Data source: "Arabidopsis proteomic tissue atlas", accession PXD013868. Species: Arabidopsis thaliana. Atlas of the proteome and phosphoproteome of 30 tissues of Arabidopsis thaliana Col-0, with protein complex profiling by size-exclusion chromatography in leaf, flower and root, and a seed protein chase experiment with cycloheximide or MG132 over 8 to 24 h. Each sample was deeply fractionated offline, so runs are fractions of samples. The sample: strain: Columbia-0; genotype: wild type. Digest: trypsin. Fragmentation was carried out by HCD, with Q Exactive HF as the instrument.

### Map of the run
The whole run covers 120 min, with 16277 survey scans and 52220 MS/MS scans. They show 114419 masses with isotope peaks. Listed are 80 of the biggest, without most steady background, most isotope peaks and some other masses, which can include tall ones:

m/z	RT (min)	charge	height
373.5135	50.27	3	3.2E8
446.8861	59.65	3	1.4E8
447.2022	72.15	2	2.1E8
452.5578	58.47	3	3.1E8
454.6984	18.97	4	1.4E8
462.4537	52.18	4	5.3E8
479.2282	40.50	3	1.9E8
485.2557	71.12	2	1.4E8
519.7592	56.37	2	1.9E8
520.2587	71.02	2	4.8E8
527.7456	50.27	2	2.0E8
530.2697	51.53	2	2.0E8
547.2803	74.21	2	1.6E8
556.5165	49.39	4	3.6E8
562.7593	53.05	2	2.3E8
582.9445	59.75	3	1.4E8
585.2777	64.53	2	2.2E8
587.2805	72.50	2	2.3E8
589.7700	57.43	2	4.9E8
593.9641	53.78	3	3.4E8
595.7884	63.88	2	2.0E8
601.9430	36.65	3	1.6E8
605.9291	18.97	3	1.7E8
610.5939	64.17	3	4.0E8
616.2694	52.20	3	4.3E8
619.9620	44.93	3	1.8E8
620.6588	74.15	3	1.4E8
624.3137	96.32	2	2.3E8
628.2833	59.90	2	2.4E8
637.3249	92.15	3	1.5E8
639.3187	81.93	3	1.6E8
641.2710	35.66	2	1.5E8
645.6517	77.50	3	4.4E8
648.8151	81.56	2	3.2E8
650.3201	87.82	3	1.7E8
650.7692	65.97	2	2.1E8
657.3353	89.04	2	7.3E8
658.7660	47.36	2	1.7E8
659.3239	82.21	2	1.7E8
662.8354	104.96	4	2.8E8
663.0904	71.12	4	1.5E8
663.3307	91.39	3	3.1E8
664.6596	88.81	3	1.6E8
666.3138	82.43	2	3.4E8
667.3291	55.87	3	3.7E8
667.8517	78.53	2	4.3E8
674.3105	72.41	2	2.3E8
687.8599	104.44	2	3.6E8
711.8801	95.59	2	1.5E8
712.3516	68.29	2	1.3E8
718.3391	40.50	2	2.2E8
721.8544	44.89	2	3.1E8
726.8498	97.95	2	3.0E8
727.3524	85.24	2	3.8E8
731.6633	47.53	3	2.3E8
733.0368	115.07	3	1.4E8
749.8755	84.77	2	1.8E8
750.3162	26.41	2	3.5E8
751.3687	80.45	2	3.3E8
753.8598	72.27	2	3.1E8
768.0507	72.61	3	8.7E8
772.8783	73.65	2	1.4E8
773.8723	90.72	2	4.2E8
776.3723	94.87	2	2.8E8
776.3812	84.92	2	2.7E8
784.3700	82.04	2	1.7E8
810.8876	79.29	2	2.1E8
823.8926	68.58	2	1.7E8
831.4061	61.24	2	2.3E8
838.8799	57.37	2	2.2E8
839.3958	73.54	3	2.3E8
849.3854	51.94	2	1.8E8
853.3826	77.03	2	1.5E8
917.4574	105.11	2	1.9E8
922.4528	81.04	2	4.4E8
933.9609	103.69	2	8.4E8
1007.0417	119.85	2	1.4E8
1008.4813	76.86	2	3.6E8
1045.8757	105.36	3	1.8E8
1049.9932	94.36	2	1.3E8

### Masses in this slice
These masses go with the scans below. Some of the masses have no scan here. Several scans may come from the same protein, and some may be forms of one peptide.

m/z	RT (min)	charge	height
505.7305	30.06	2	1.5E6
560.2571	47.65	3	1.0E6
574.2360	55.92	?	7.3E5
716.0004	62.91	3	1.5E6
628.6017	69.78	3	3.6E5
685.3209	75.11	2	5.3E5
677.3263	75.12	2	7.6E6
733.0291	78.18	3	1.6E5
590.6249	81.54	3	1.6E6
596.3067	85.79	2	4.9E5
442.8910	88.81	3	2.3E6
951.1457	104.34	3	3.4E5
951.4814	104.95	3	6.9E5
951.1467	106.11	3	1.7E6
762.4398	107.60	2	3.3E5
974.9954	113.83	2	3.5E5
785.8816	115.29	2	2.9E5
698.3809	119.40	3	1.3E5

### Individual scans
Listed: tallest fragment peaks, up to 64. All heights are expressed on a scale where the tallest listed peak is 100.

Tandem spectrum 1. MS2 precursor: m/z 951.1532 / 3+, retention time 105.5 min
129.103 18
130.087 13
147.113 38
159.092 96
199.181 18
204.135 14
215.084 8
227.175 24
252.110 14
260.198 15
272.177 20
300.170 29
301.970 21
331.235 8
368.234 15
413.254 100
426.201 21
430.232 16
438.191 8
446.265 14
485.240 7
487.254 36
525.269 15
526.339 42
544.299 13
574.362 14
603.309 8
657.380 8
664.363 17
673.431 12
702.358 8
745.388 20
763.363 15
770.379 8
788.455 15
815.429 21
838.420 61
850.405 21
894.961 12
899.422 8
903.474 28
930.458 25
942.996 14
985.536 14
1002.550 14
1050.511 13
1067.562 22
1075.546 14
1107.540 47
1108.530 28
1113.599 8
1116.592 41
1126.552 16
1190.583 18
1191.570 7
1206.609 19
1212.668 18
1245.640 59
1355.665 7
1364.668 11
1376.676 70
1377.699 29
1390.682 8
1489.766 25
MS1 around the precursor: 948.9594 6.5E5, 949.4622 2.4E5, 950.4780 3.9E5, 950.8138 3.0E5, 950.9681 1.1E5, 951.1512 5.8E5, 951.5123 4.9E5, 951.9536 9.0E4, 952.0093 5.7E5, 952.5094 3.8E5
Best candidate: NHWLILEDVNNLSIDGGSTGIINGN(deam)GK [40%]; or NHWLILEDVNNLSIDGGSTGIIN(deam)GNGK [25%]; or other [35%]
The doubt is over which residue is modified.
Source protein: Polygalacturonase ADPG1 (ADPG1, O23147), if the peptide is right
Ion assignments under the best match: 129.103: y1-H2O, 130.087: y1-NH3, 147.113: y1, 159.092: W immonium, 204.135: y2, 252.110: b2, 438.191: b3, 603.309: y6, 664.363: b5, 1075.546: y12, 1190.583: y13, 1390.682: y15

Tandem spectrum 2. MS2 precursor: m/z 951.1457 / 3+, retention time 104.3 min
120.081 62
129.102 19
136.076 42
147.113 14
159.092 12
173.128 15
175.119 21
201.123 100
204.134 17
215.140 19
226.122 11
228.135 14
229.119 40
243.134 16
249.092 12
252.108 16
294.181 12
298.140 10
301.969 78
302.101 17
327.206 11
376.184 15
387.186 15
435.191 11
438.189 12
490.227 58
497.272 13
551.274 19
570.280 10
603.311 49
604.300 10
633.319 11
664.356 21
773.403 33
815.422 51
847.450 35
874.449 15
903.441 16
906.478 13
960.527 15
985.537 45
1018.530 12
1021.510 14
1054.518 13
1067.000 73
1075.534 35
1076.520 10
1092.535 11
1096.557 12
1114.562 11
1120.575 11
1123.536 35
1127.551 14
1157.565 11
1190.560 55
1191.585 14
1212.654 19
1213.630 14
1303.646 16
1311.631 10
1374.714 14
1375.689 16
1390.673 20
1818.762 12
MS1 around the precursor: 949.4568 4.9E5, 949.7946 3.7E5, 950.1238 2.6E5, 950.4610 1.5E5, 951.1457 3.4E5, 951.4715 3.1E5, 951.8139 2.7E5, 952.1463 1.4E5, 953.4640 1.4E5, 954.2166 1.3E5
Best candidate: NHWLILEDVNNLSIDGGSTGIINGN(deam)GK [95%]
Source protein: Polygalacturonase ADPG1 (ADPG1, O23147)
Ion assignments: 129.102: y1-H2O, 147.113: y1, 159.092: W immonium, 204.134: y2, 252.108: b2, 376.184: y4, 438.189: b3, 490.227: y5, 551.274: b4, 603.311: y6, 664.356: b5, 773.403: y8, 874.449: y9, 906.478: b7, 1018.530: y11, 1021.510: b8, 1075.534: y12, 1120.575: b9, 1190.560: y13, 1303.646: y14, 1390.673: y15

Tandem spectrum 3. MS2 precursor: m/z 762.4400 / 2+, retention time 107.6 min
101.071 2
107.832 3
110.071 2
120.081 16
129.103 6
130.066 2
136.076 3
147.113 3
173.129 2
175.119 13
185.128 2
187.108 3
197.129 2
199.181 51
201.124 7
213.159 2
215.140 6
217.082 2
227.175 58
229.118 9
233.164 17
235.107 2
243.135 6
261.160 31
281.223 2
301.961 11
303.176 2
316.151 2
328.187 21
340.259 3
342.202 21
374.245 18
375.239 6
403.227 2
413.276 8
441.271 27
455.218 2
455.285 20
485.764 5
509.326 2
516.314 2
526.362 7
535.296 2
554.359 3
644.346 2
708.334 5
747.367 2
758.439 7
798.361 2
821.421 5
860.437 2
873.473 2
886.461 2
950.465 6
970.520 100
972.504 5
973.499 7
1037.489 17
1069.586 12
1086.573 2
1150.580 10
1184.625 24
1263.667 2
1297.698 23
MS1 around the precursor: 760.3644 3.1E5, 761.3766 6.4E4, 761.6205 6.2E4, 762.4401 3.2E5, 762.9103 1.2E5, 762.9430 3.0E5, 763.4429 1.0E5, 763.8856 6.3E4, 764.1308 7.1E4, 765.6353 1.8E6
Best candidate: ILLDVPDEILIDR [99%]
Source protein: Adenylate kinase 5, chloroplastic (At5g35170, Q8VYL1)
Ion assignments: 175.119: y1, 197.129: internal VP, 199.181: a2, 201.124: internal LD-CO, 215.140: internal EI-CO, 227.175: b2, 229.118: internal LD, 243.135: internal EI, 328.187: internal LDV, 340.259: b3, 342.202: internal LLD, 403.227: y3, 441.271: internal LLDV, 455.285: b4, 485.764: y8^2, 516.314: y4, 526.362: a5, 535.296: y9^2, 554.359: b5, 758.439: y6, 873.473: y7, 970.520: y8, 1069.586: y9, 1184.625: y10, 1297.698: y11

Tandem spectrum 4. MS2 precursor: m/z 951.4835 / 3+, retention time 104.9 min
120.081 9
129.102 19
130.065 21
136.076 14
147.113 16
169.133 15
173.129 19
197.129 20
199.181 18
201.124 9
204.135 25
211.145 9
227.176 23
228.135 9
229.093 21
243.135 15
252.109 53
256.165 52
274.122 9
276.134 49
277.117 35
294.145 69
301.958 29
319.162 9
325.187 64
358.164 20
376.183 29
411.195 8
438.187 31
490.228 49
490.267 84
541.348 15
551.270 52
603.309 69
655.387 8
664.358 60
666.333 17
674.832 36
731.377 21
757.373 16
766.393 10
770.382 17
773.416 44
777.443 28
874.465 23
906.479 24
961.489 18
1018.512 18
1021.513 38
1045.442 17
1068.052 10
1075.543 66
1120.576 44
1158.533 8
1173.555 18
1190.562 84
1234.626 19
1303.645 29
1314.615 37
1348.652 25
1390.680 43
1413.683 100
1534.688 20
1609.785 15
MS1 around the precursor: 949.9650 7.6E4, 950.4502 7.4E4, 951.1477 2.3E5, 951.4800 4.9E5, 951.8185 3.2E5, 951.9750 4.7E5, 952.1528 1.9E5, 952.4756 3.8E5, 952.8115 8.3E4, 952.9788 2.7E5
Best candidate: NHWLILEDVNNLSIDGGSTGIINGN(deam)GK picked at isotope +1 [90%]
Source protein: Polygalacturonase ADPG1 (ADPG1, O23147)
Ion assignments: 129.102: y1-H2O, 147.113: y1, 173.129: internal LS-CO, 199.181: internal LI-CO, 201.124: internal LS, 204.135: y2, 227.176: internal LI, 228.135: internal NL, 229.093: internal NN, 243.135: internal LE, 252.109: b2, 319.162: y3, 358.164: internal LED, 376.183: y4, 438.187: b3, 490.228: y5, 551.270: b4, 603.309: y6, 664.358: b5, 666.333: b11-NH3^2, 674.832: b11^2, 731.377: b12^2, 766.393: b13-NH3^2, 773.416: y8, 777.443: b6, 874.465: y9, 906.479: b7, 961.489: y10, 1018.512: y11, 1021.513: b8, 1075.543: y12, 1120.576: b9, 1173.555: y13-NH3, 1190.562: y13, 1234.626: b10, 1303.645: y14, 1348.652: b11, 1390.680: y15

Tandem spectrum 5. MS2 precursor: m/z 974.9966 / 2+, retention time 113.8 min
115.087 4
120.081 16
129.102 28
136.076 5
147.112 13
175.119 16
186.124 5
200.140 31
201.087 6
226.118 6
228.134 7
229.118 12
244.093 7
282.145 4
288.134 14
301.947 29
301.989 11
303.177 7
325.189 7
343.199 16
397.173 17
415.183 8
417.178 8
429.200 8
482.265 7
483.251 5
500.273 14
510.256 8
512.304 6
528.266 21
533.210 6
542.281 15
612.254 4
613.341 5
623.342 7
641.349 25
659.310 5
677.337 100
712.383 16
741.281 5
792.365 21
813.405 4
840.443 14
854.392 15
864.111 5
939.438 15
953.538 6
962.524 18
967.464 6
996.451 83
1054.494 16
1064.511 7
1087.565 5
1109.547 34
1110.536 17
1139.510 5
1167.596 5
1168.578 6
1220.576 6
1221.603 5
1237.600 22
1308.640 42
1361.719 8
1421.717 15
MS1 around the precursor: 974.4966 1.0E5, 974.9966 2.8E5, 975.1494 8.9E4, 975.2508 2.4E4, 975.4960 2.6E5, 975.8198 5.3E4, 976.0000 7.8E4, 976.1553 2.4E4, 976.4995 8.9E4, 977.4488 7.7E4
Best candidate: EAVDLLAQLGFDPNYGAR [99%]
Source protein: Chaperone protein ClpB4, mitochondrial (CLPB4, Q8VYJ7)
Ion assignments: 120.081: F immonium, 136.076: Y immonium, 175.119: y1, 201.087: b2, 229.118: internal DL, 282.145: b3-H2O, 303.177: y3, 397.173: b4-H2O, 415.183: b4, 417.178: internal GFDP, 500.273: a5, 510.256: b5-H2O, 528.266: b5, 623.342: b6-H2O, 641.349: b6, 677.337: y6, 712.383: b7, 792.365: y7, 840.443: b8, 939.438: y8, 953.538: b9, 996.451: y9, 1109.547: y10, 1220.576: y11-NH3, 1237.600: y11, 1308.640: y12, 1421.717: y13

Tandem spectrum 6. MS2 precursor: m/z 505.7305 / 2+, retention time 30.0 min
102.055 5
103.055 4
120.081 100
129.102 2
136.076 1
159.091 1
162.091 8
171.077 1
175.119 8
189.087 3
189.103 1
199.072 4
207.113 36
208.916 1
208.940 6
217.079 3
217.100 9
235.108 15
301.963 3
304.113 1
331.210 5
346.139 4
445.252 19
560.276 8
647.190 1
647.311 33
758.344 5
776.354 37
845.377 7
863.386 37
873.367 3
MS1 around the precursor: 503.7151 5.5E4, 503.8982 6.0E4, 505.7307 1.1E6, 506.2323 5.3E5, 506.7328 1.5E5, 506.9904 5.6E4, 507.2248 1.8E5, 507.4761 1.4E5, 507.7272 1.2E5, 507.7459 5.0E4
Best candidate: FSESDNGVR [99%]
Source protein: Polygalacturonase ADPG1 (ADPG1, O23147)
Ion assignments: 102.055: E immonium, 120.081: F immonium, 175.119: y1, 207.113: a2, 217.100: b2-H2O, 235.108: b2, 304.113: internal SES, 331.210: y3, 346.139: b3-H2O, 445.252: y4, 560.276: y5, 647.311: y6, 758.344: y7-H2O, 776.354: y7, 845.377: y8-H2O, 863.386: y8

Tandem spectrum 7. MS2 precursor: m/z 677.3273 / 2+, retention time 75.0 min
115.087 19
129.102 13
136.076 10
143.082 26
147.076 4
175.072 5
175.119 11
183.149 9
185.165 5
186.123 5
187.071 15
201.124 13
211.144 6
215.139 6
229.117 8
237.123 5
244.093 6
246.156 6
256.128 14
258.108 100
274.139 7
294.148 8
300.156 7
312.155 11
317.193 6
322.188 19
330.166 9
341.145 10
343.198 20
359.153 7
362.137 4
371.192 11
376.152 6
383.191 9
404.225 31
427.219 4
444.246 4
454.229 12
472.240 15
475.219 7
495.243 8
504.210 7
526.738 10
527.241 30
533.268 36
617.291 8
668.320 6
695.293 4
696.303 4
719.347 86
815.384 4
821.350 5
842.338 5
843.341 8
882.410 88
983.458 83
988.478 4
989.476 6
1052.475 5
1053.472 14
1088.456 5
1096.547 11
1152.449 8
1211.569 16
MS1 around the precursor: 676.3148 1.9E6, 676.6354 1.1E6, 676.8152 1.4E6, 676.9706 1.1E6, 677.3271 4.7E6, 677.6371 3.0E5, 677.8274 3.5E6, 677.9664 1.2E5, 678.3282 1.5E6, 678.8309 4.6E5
Best candidate: AADLTYWESAAR [99%]
Source protein: UDP-glucose 6-dehydrogenase 2 (UGD2, Q9LIA8) (or a close relative)
Ion assignments: 115.087: a2, 136.076: Y immonium, 143.082: b2, 175.119: y1, 187.071: internal AD, 201.124: internal DL-CO, 215.139: internal LT, 229.117: internal DL, 246.156: y2, 258.108: b3, 300.156: internal ADL, 312.155: internal DLT-H2O, 317.193: y3, 330.166: internal DLT, 343.198: a4, 371.192: b4, 404.225: y4, 444.246: a5, 454.229: b5-H2O, 472.240: b5, 533.268: y5, 617.291: b6-H2O, 668.320: parent-H2O^2, 719.347: y6, 882.410: y7, 983.458: y8, 1096.547: y9, 1211.569: y10

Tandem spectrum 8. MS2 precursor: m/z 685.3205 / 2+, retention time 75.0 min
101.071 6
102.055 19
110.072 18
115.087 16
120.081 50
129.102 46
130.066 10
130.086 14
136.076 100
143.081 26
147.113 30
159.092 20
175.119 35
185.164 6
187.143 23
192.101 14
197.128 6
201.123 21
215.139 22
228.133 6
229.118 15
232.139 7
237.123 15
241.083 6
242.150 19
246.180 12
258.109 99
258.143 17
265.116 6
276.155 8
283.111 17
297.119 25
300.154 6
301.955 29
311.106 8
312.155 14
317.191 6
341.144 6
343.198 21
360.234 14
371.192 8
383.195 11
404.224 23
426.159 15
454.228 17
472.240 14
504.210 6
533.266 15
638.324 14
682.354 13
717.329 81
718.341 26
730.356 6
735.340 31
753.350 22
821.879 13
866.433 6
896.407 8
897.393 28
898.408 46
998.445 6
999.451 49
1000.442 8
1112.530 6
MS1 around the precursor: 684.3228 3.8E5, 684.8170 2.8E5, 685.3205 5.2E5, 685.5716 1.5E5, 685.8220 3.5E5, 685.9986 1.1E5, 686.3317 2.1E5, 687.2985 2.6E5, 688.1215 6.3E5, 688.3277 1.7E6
Against scan 7, this peptide measures about 15.99 Da heavier. Shared peaks include that scan's b2, b3, b4, b5, y1, y3, y4 and y5. Shifted by that mass: that scan's y6 to 735.340, y7 to 898.408, y8 to 999.451, y9 to 1112.530.
Best candidate: AADLTYW(ox)ESAAR [90%]
Source protein: UDP-glucose 6-dehydrogenase 2 (UGD2, Q9LIA8) (or a close relative)
Ion assignments: 102.055: E immonium, 115.087: a2, 136.076: Y immonium, 143.081: b2, 159.092: W immonium, 175.119: y1, 187.143: internal LT-CO, 197.128: internal LT-H2O, 201.123: internal DL-CO, 215.139: internal LT, 229.118: internal DL, 237.123: internal TY-CO, 258.109: b3, 265.116: internal TY, 300.154: internal ADL, 317.191: y3, 343.198: a4, 371.192: b4, 404.224: y4, 454.228: b5-H2O, 472.240: b5, 533.266: y5, 717.329: y6-H2O, 735.340: y6, 898.408: y7, 999.451: y8, 1112.530: y9

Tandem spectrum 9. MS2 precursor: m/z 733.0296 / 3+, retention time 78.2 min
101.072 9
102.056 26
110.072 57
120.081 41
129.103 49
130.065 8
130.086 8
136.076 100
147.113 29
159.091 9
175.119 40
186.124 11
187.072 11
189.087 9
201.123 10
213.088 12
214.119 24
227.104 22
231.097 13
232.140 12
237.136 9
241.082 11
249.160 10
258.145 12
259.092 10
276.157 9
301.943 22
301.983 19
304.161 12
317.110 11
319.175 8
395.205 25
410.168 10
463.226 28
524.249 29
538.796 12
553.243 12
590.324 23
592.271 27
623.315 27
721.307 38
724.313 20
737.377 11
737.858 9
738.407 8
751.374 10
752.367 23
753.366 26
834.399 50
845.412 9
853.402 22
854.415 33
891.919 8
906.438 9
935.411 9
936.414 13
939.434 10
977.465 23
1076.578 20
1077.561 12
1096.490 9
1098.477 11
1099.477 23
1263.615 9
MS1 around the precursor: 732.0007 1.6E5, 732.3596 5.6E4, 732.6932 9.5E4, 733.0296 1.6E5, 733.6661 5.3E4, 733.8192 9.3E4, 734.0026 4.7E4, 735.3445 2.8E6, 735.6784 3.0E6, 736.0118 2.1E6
Best candidate: KFEITSIEEGEVIEEGSGSR picked at isotope +1 [90%]
Source protein: Mediator of RNA polymerase II transcription subunit 12 (MED12, H3K2Y6)
Ion assignments: 102.056: E immonium, 120.081: F immonium, 175.119: y1, 319.175: y3, 463.226: y5, 592.271: y6, 623.315: b11-H2O^2, 721.307: y7, 834.399: y8, 1077.561: b9, 1263.615: b11

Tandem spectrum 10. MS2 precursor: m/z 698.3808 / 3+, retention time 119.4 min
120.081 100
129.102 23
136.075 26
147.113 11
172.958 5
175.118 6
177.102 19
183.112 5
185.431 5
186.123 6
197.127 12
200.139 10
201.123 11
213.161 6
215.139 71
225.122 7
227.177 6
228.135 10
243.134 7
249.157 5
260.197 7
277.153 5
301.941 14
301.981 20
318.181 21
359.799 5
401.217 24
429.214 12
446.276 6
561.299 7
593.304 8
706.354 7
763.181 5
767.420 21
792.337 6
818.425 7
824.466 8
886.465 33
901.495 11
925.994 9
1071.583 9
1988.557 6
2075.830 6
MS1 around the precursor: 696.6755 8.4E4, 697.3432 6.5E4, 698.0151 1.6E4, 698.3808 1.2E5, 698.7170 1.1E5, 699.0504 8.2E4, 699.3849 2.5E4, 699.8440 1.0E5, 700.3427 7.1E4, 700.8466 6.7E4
Best candidate: EIGFIVYSIGKPLDDWLK [90%]
Source protein: UDP-glucose 6-dehydrogenase 2 (UGD2, Q9LIA8)
Ion assignments: 120.081: F immonium, 129.102: y1-H2O, 136.075: Y immonium, 147.113: y1, 183.112: internal SI-H2O, 186.123: internal GK, 201.123: internal SI, 213.161: internal IV, 215.139: a2, 225.122: b2-H2O, 243.134: b2, 260.197: y2, 318.181: internal IGF, 429.214: b4-H2O, 446.276: y3, 561.299: y4, 767.420: y13^2, 886.465: y7, 1071.583: y9

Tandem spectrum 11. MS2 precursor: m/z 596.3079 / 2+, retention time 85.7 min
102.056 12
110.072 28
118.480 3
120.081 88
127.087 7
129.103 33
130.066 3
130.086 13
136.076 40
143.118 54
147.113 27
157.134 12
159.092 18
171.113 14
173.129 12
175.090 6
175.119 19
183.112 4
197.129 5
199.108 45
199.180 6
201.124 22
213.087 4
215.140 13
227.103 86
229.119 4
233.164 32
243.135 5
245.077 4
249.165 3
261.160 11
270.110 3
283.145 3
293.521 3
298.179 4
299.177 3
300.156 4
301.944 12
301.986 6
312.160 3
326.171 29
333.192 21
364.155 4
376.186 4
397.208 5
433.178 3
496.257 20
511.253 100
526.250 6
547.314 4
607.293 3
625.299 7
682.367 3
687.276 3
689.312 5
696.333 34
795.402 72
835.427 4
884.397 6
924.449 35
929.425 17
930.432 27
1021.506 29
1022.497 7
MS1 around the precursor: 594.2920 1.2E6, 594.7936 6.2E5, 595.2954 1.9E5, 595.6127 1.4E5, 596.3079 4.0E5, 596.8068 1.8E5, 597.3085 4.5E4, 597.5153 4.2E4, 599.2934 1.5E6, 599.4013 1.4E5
Best candidate: GLPEVAEYWK [99%]
Source protein: UDP-glucose 6-dehydrogenase 2 (UGD2, Q9LIA8) (or a close relative)
Ion assignments: 102.056: E immonium, 129.103: y1-H2O, 130.086: y1-NH3, 136.076: Y immonium, 143.118: a2, 147.113: y1, 159.092: W immonium, 171.113: b2, 199.108: internal PE-CO, 201.124: internal EV-CO, 227.103: internal PE, 229.119: internal EV, 300.156: internal EVA, 326.171: internal PEV, 333.192: y2, 397.208: b4, 496.257: y3, 511.253: y8^2, 526.250: internal PEVAE, 607.293: y4-H2O, 625.299: y4, 689.312: internal PEVAEY, 696.333: y5, 795.402: y6, 924.449: y7, 1021.506: y8

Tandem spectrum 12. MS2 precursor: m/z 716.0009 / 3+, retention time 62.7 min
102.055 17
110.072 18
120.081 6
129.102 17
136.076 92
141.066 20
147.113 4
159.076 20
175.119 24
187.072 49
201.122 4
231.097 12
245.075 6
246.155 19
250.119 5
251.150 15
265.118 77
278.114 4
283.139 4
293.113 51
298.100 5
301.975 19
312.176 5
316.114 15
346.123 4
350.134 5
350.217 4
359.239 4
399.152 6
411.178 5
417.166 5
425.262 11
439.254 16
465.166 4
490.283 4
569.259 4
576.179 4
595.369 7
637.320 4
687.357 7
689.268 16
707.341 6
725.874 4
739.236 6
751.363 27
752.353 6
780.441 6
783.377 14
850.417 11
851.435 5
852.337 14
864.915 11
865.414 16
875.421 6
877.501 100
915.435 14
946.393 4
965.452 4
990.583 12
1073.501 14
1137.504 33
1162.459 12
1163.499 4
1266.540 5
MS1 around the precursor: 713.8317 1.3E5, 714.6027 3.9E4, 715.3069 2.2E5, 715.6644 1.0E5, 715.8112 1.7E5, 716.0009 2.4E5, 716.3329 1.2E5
Best candidate: ADETYDYC(cam)HIPGQAVLHR picked at isotope +1 [99%]
Source protein: 2-oxoglutarate and iron-dependent oxygenase domain-containing protein CP2 (CP2, P0DO23)
Ion assignments: 102.055: E immonium, 110.072: H immonium, 136.076: Y immonium, 159.076: a2, 175.119: y1, 187.072: b2, 231.097: internal ET, 245.075: internal DE, 251.150: internal HI, 265.118: internal TY, 283.139: internal PGQ, 298.100: b3-H2O, 312.176: y2, 316.114: b3, 346.123: internal DET, 350.217: internal VLH, 399.152: b4-H2O, 411.178: internal C(cam)HI, 417.166: b4, 425.262: y3, 439.254: y8^2, 595.369: y5, 725.874: y12^2, 780.441: y7, 783.377: y13^2, 864.915: y14^2, 865.414: y14^2 M+1, 877.501: y8, 915.435: y15^2, 990.583: y9

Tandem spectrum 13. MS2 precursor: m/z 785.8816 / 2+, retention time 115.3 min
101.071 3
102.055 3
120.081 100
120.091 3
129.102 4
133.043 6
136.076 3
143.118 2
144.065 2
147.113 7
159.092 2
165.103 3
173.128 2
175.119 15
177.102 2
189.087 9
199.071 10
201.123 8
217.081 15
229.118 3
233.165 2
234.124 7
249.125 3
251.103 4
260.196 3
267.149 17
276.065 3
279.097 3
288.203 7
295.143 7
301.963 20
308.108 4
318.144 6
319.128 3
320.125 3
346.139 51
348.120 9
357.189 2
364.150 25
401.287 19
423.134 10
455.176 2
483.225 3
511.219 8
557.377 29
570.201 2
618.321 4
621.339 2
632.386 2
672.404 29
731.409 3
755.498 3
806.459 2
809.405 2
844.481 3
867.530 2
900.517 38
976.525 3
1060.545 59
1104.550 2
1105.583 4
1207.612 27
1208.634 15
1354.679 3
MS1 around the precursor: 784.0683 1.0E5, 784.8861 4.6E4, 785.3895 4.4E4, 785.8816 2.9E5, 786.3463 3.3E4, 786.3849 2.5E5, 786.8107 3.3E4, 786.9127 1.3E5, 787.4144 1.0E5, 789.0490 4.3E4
Best candidate: DTFFC(cam)DIDGVLLR [99%]
Source protein: Glycerol-3-phosphate acyltransferase 1 (GPAT1, Q9SHJ5)
Ion assignments: 120.081: F immonium, 133.043: C(cam) immonium, 175.119: y1, 189.087: a2, 199.071: b2-H2O, 201.123: internal DI-CO, 217.081: b2, 229.118: internal DI, 249.125: internal TF, 267.149: internal FF-CO, 276.065: internal C(cam)D, 288.203: y2, 295.143: internal FF, 308.108: internal FC(cam), 346.139: b3-H2O, 364.150: b3, 401.287: y3, 423.134: internal FC(cam)D, 455.176: internal FFC(cam), 483.225: a4, 511.219: b4, 557.377: y5, 570.201: internal FFC(cam)D, 672.404: y6, 900.517: y8, 1060.545: y9, 1207.612: y10, 1354.679: y11

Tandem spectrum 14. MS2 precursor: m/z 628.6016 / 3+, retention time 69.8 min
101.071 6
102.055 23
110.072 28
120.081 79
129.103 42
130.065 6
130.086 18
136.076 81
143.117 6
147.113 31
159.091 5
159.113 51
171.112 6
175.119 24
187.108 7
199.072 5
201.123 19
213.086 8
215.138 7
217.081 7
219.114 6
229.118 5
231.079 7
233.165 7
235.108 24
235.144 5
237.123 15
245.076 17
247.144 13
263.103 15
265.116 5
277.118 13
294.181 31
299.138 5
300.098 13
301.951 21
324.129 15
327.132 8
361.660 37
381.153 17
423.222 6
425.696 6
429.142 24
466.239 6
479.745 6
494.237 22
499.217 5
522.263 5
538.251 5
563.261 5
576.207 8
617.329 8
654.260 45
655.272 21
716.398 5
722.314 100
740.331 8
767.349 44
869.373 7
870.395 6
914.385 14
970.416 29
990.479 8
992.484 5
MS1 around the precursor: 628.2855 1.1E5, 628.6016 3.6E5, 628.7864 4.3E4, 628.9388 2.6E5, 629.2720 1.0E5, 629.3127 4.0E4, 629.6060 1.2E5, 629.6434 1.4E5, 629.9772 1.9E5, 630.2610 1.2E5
Best candidate: DAHGIC(cam)IM(ox)TEW(ox)DEFK [90%]
Source protein: UDP-glucose 6-dehydrogenase 2 (UGD2, Q9LIA8)
Ion assignments: 102.055: E immonium, 110.072: H immonium, 120.081: F immonium, 129.103: y1-H2O, 130.086: y1-NH3, 143.117: internal GI-CO, 147.113: y1, 159.091: W immonium, 171.112: internal GI, 217.081: internal DE-CO, 245.076: internal DE, 277.118: internal EF, 294.181: y2, 324.129: b3, 361.660: y5-H2O^2, 381.153: b4, 423.222: y3, 466.239: a5, 494.237: b5, 499.217: b9-H2O^2, 538.251: y4, 654.260: b6, 722.314: y5-H2O, 740.331: y5, 767.349: b7, 869.373: y6, 914.385: b8, 970.416: y7

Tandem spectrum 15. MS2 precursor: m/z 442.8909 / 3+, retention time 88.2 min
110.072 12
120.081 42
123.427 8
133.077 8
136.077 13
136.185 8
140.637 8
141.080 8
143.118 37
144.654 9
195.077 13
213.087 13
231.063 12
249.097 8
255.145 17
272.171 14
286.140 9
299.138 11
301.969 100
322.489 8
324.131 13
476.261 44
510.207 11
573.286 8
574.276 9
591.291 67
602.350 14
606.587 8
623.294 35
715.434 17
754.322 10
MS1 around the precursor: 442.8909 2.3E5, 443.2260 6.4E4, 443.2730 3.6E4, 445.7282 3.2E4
Best candidate: EHGWLLDGFPR [99%]
Source protein: Adenylate kinase 5, chloroplastic (At5g35170, Q8VYL1)
Ion assignments: 110.072: H immonium, 120.081: F immonium, 249.097: b2-H2O, 255.145: y2-NH3, 272.171: y2, 286.140: internal LDG, 324.131: b3, 476.261: y4, 510.207: b4, 591.291: y5, 623.294: b5

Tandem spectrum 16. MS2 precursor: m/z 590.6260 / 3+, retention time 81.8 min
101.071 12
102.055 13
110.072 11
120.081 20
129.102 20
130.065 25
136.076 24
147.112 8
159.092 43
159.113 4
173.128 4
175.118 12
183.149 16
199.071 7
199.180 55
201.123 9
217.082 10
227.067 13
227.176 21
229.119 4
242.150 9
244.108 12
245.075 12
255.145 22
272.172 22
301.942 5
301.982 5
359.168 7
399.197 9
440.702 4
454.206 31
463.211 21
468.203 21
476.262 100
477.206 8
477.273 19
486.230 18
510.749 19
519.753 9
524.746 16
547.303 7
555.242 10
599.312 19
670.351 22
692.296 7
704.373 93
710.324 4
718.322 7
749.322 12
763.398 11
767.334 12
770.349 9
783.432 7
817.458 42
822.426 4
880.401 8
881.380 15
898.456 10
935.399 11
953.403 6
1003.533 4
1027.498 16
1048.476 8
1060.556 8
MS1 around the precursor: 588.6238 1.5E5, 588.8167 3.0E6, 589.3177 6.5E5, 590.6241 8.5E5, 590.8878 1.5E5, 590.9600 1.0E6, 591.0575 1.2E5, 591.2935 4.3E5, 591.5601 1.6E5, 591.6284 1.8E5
Compared with scan 15, this peptide measures about 443.21 Da heavier. The peaks in common include that scan's y2 and y4. Moved by the same mass: scan 15's b3 to 767.334 (b7 here), b4 to 953.403 (b8 here).
Best candidate: EDAKEHGWLLDGFPR [99%]
Source protein: Adenylate kinase 5, chloroplastic (At5g35170, Q8VYL1)
Ion assignments: 102.055: a1, 110.072: H immonium, 120.081: F immonium, 159.092: W immonium, 175.118: y1, 201.123: internal LD-CO, 217.082: a2, 227.067: b2-H2O, 229.119: internal LD, 244.108: internal GW, 245.075: b2, 255.145: y2-NH3, 272.172: y2, 468.203: b8-H2O^2, 476.262: y4, 477.206: b8^2, 524.746: b9-H2O^2, 555.242: b5-H2O, 599.312: y10^2, 692.296: b6-H2O, 704.373: y6, 749.322: b7-H2O, 763.398: y13^2, 767.334: b7, 817.458: y7, 935.399: b8-H2O, 953.403: b8, 1003.533: y8, 1048.476: b9-H2O, 1060.556: y9
Probable co-eluting peptide: IIQPIGSHDYPIEDLALSHDK/4 at m/z 591.06, with 147.112: y1, 227.176: b2, 399.197: y3, 486.230: y4, 670.351: y6, 783.432: y7, 898.456: y8, 1027.498: y9

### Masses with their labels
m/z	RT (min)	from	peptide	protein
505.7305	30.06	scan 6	FSESDNGVR	ADPG1
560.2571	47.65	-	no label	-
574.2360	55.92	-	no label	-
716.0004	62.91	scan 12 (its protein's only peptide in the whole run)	ADETYDYC(cam)HIPGQAVLHR picked at isotope +1	CP2 (rests on one peptide)
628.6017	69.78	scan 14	DAHGIC(cam)IM(ox)TEW(ox)DEFK	UGD2
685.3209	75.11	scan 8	AADLTYW(ox)ESAAR	UGD2 (or a close relative)
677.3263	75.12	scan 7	AADLTYWESAAR	UGD2 (or a close relative)
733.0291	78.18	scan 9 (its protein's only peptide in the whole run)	KFEITSIEEGEVIEEGSGSR picked at isotope +1	MED12 (rests on one peptide)
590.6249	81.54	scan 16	EDAKEHGWLLDGFPR	At5g35170
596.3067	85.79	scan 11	GLPEVAEYWK	UGD2 (or a close relative)
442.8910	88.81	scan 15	EHGWLLDGFPR	At5g35170
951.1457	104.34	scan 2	NHWLILEDVNNLSIDGGSTGIINGN(deam)GK	ADPG1
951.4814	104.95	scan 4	NHWLILEDVNNLSIDGGSTGIINGN(deam)GK picked at isotope +1	ADPG1
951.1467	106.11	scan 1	NHWLILEDVNNLSIDGGSTGIINGN(deam)GK (only a guess)	ADPG1, if the peptide is right
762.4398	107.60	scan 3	ILLDVPDEILIDR	At5g35170
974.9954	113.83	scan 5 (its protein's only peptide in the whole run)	EAVDLLAQLGFDPNYGAR	CLPB4 (rests on one peptide)
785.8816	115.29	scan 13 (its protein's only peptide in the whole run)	DTFFC(cam)DIDGVLLR	GPAT1 (rests on one peptide)
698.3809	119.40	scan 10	EIGFIVYSIGKPLDDWLK	UGD2

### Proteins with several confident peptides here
- Scans 2, 4 and 6: 2 peptides of Polygalacturonase ADPG1 (ADPG1, O23147). These scans cover residues 147-173 and 313-321 of its 431 residues. Scan 1 may belong here too.
- Scans 3, 15 and 16: 3 peptides of Adenylate kinase 5, chloroplastic (At5g35170, Q8VYL1). These scans cover residues 154-168 and 187-199 of its 588 residues.
- Scans 7, 8, 10, 11 and 14: 4 peptides of UDP-glucose 6-dehydrogenase 2 (UGD2, Q9LIA8). These scans cover residues 100-111, 288-297, 412-426 and 457-474 of its 480 residues. 2 of the peptides could also come from a close relative.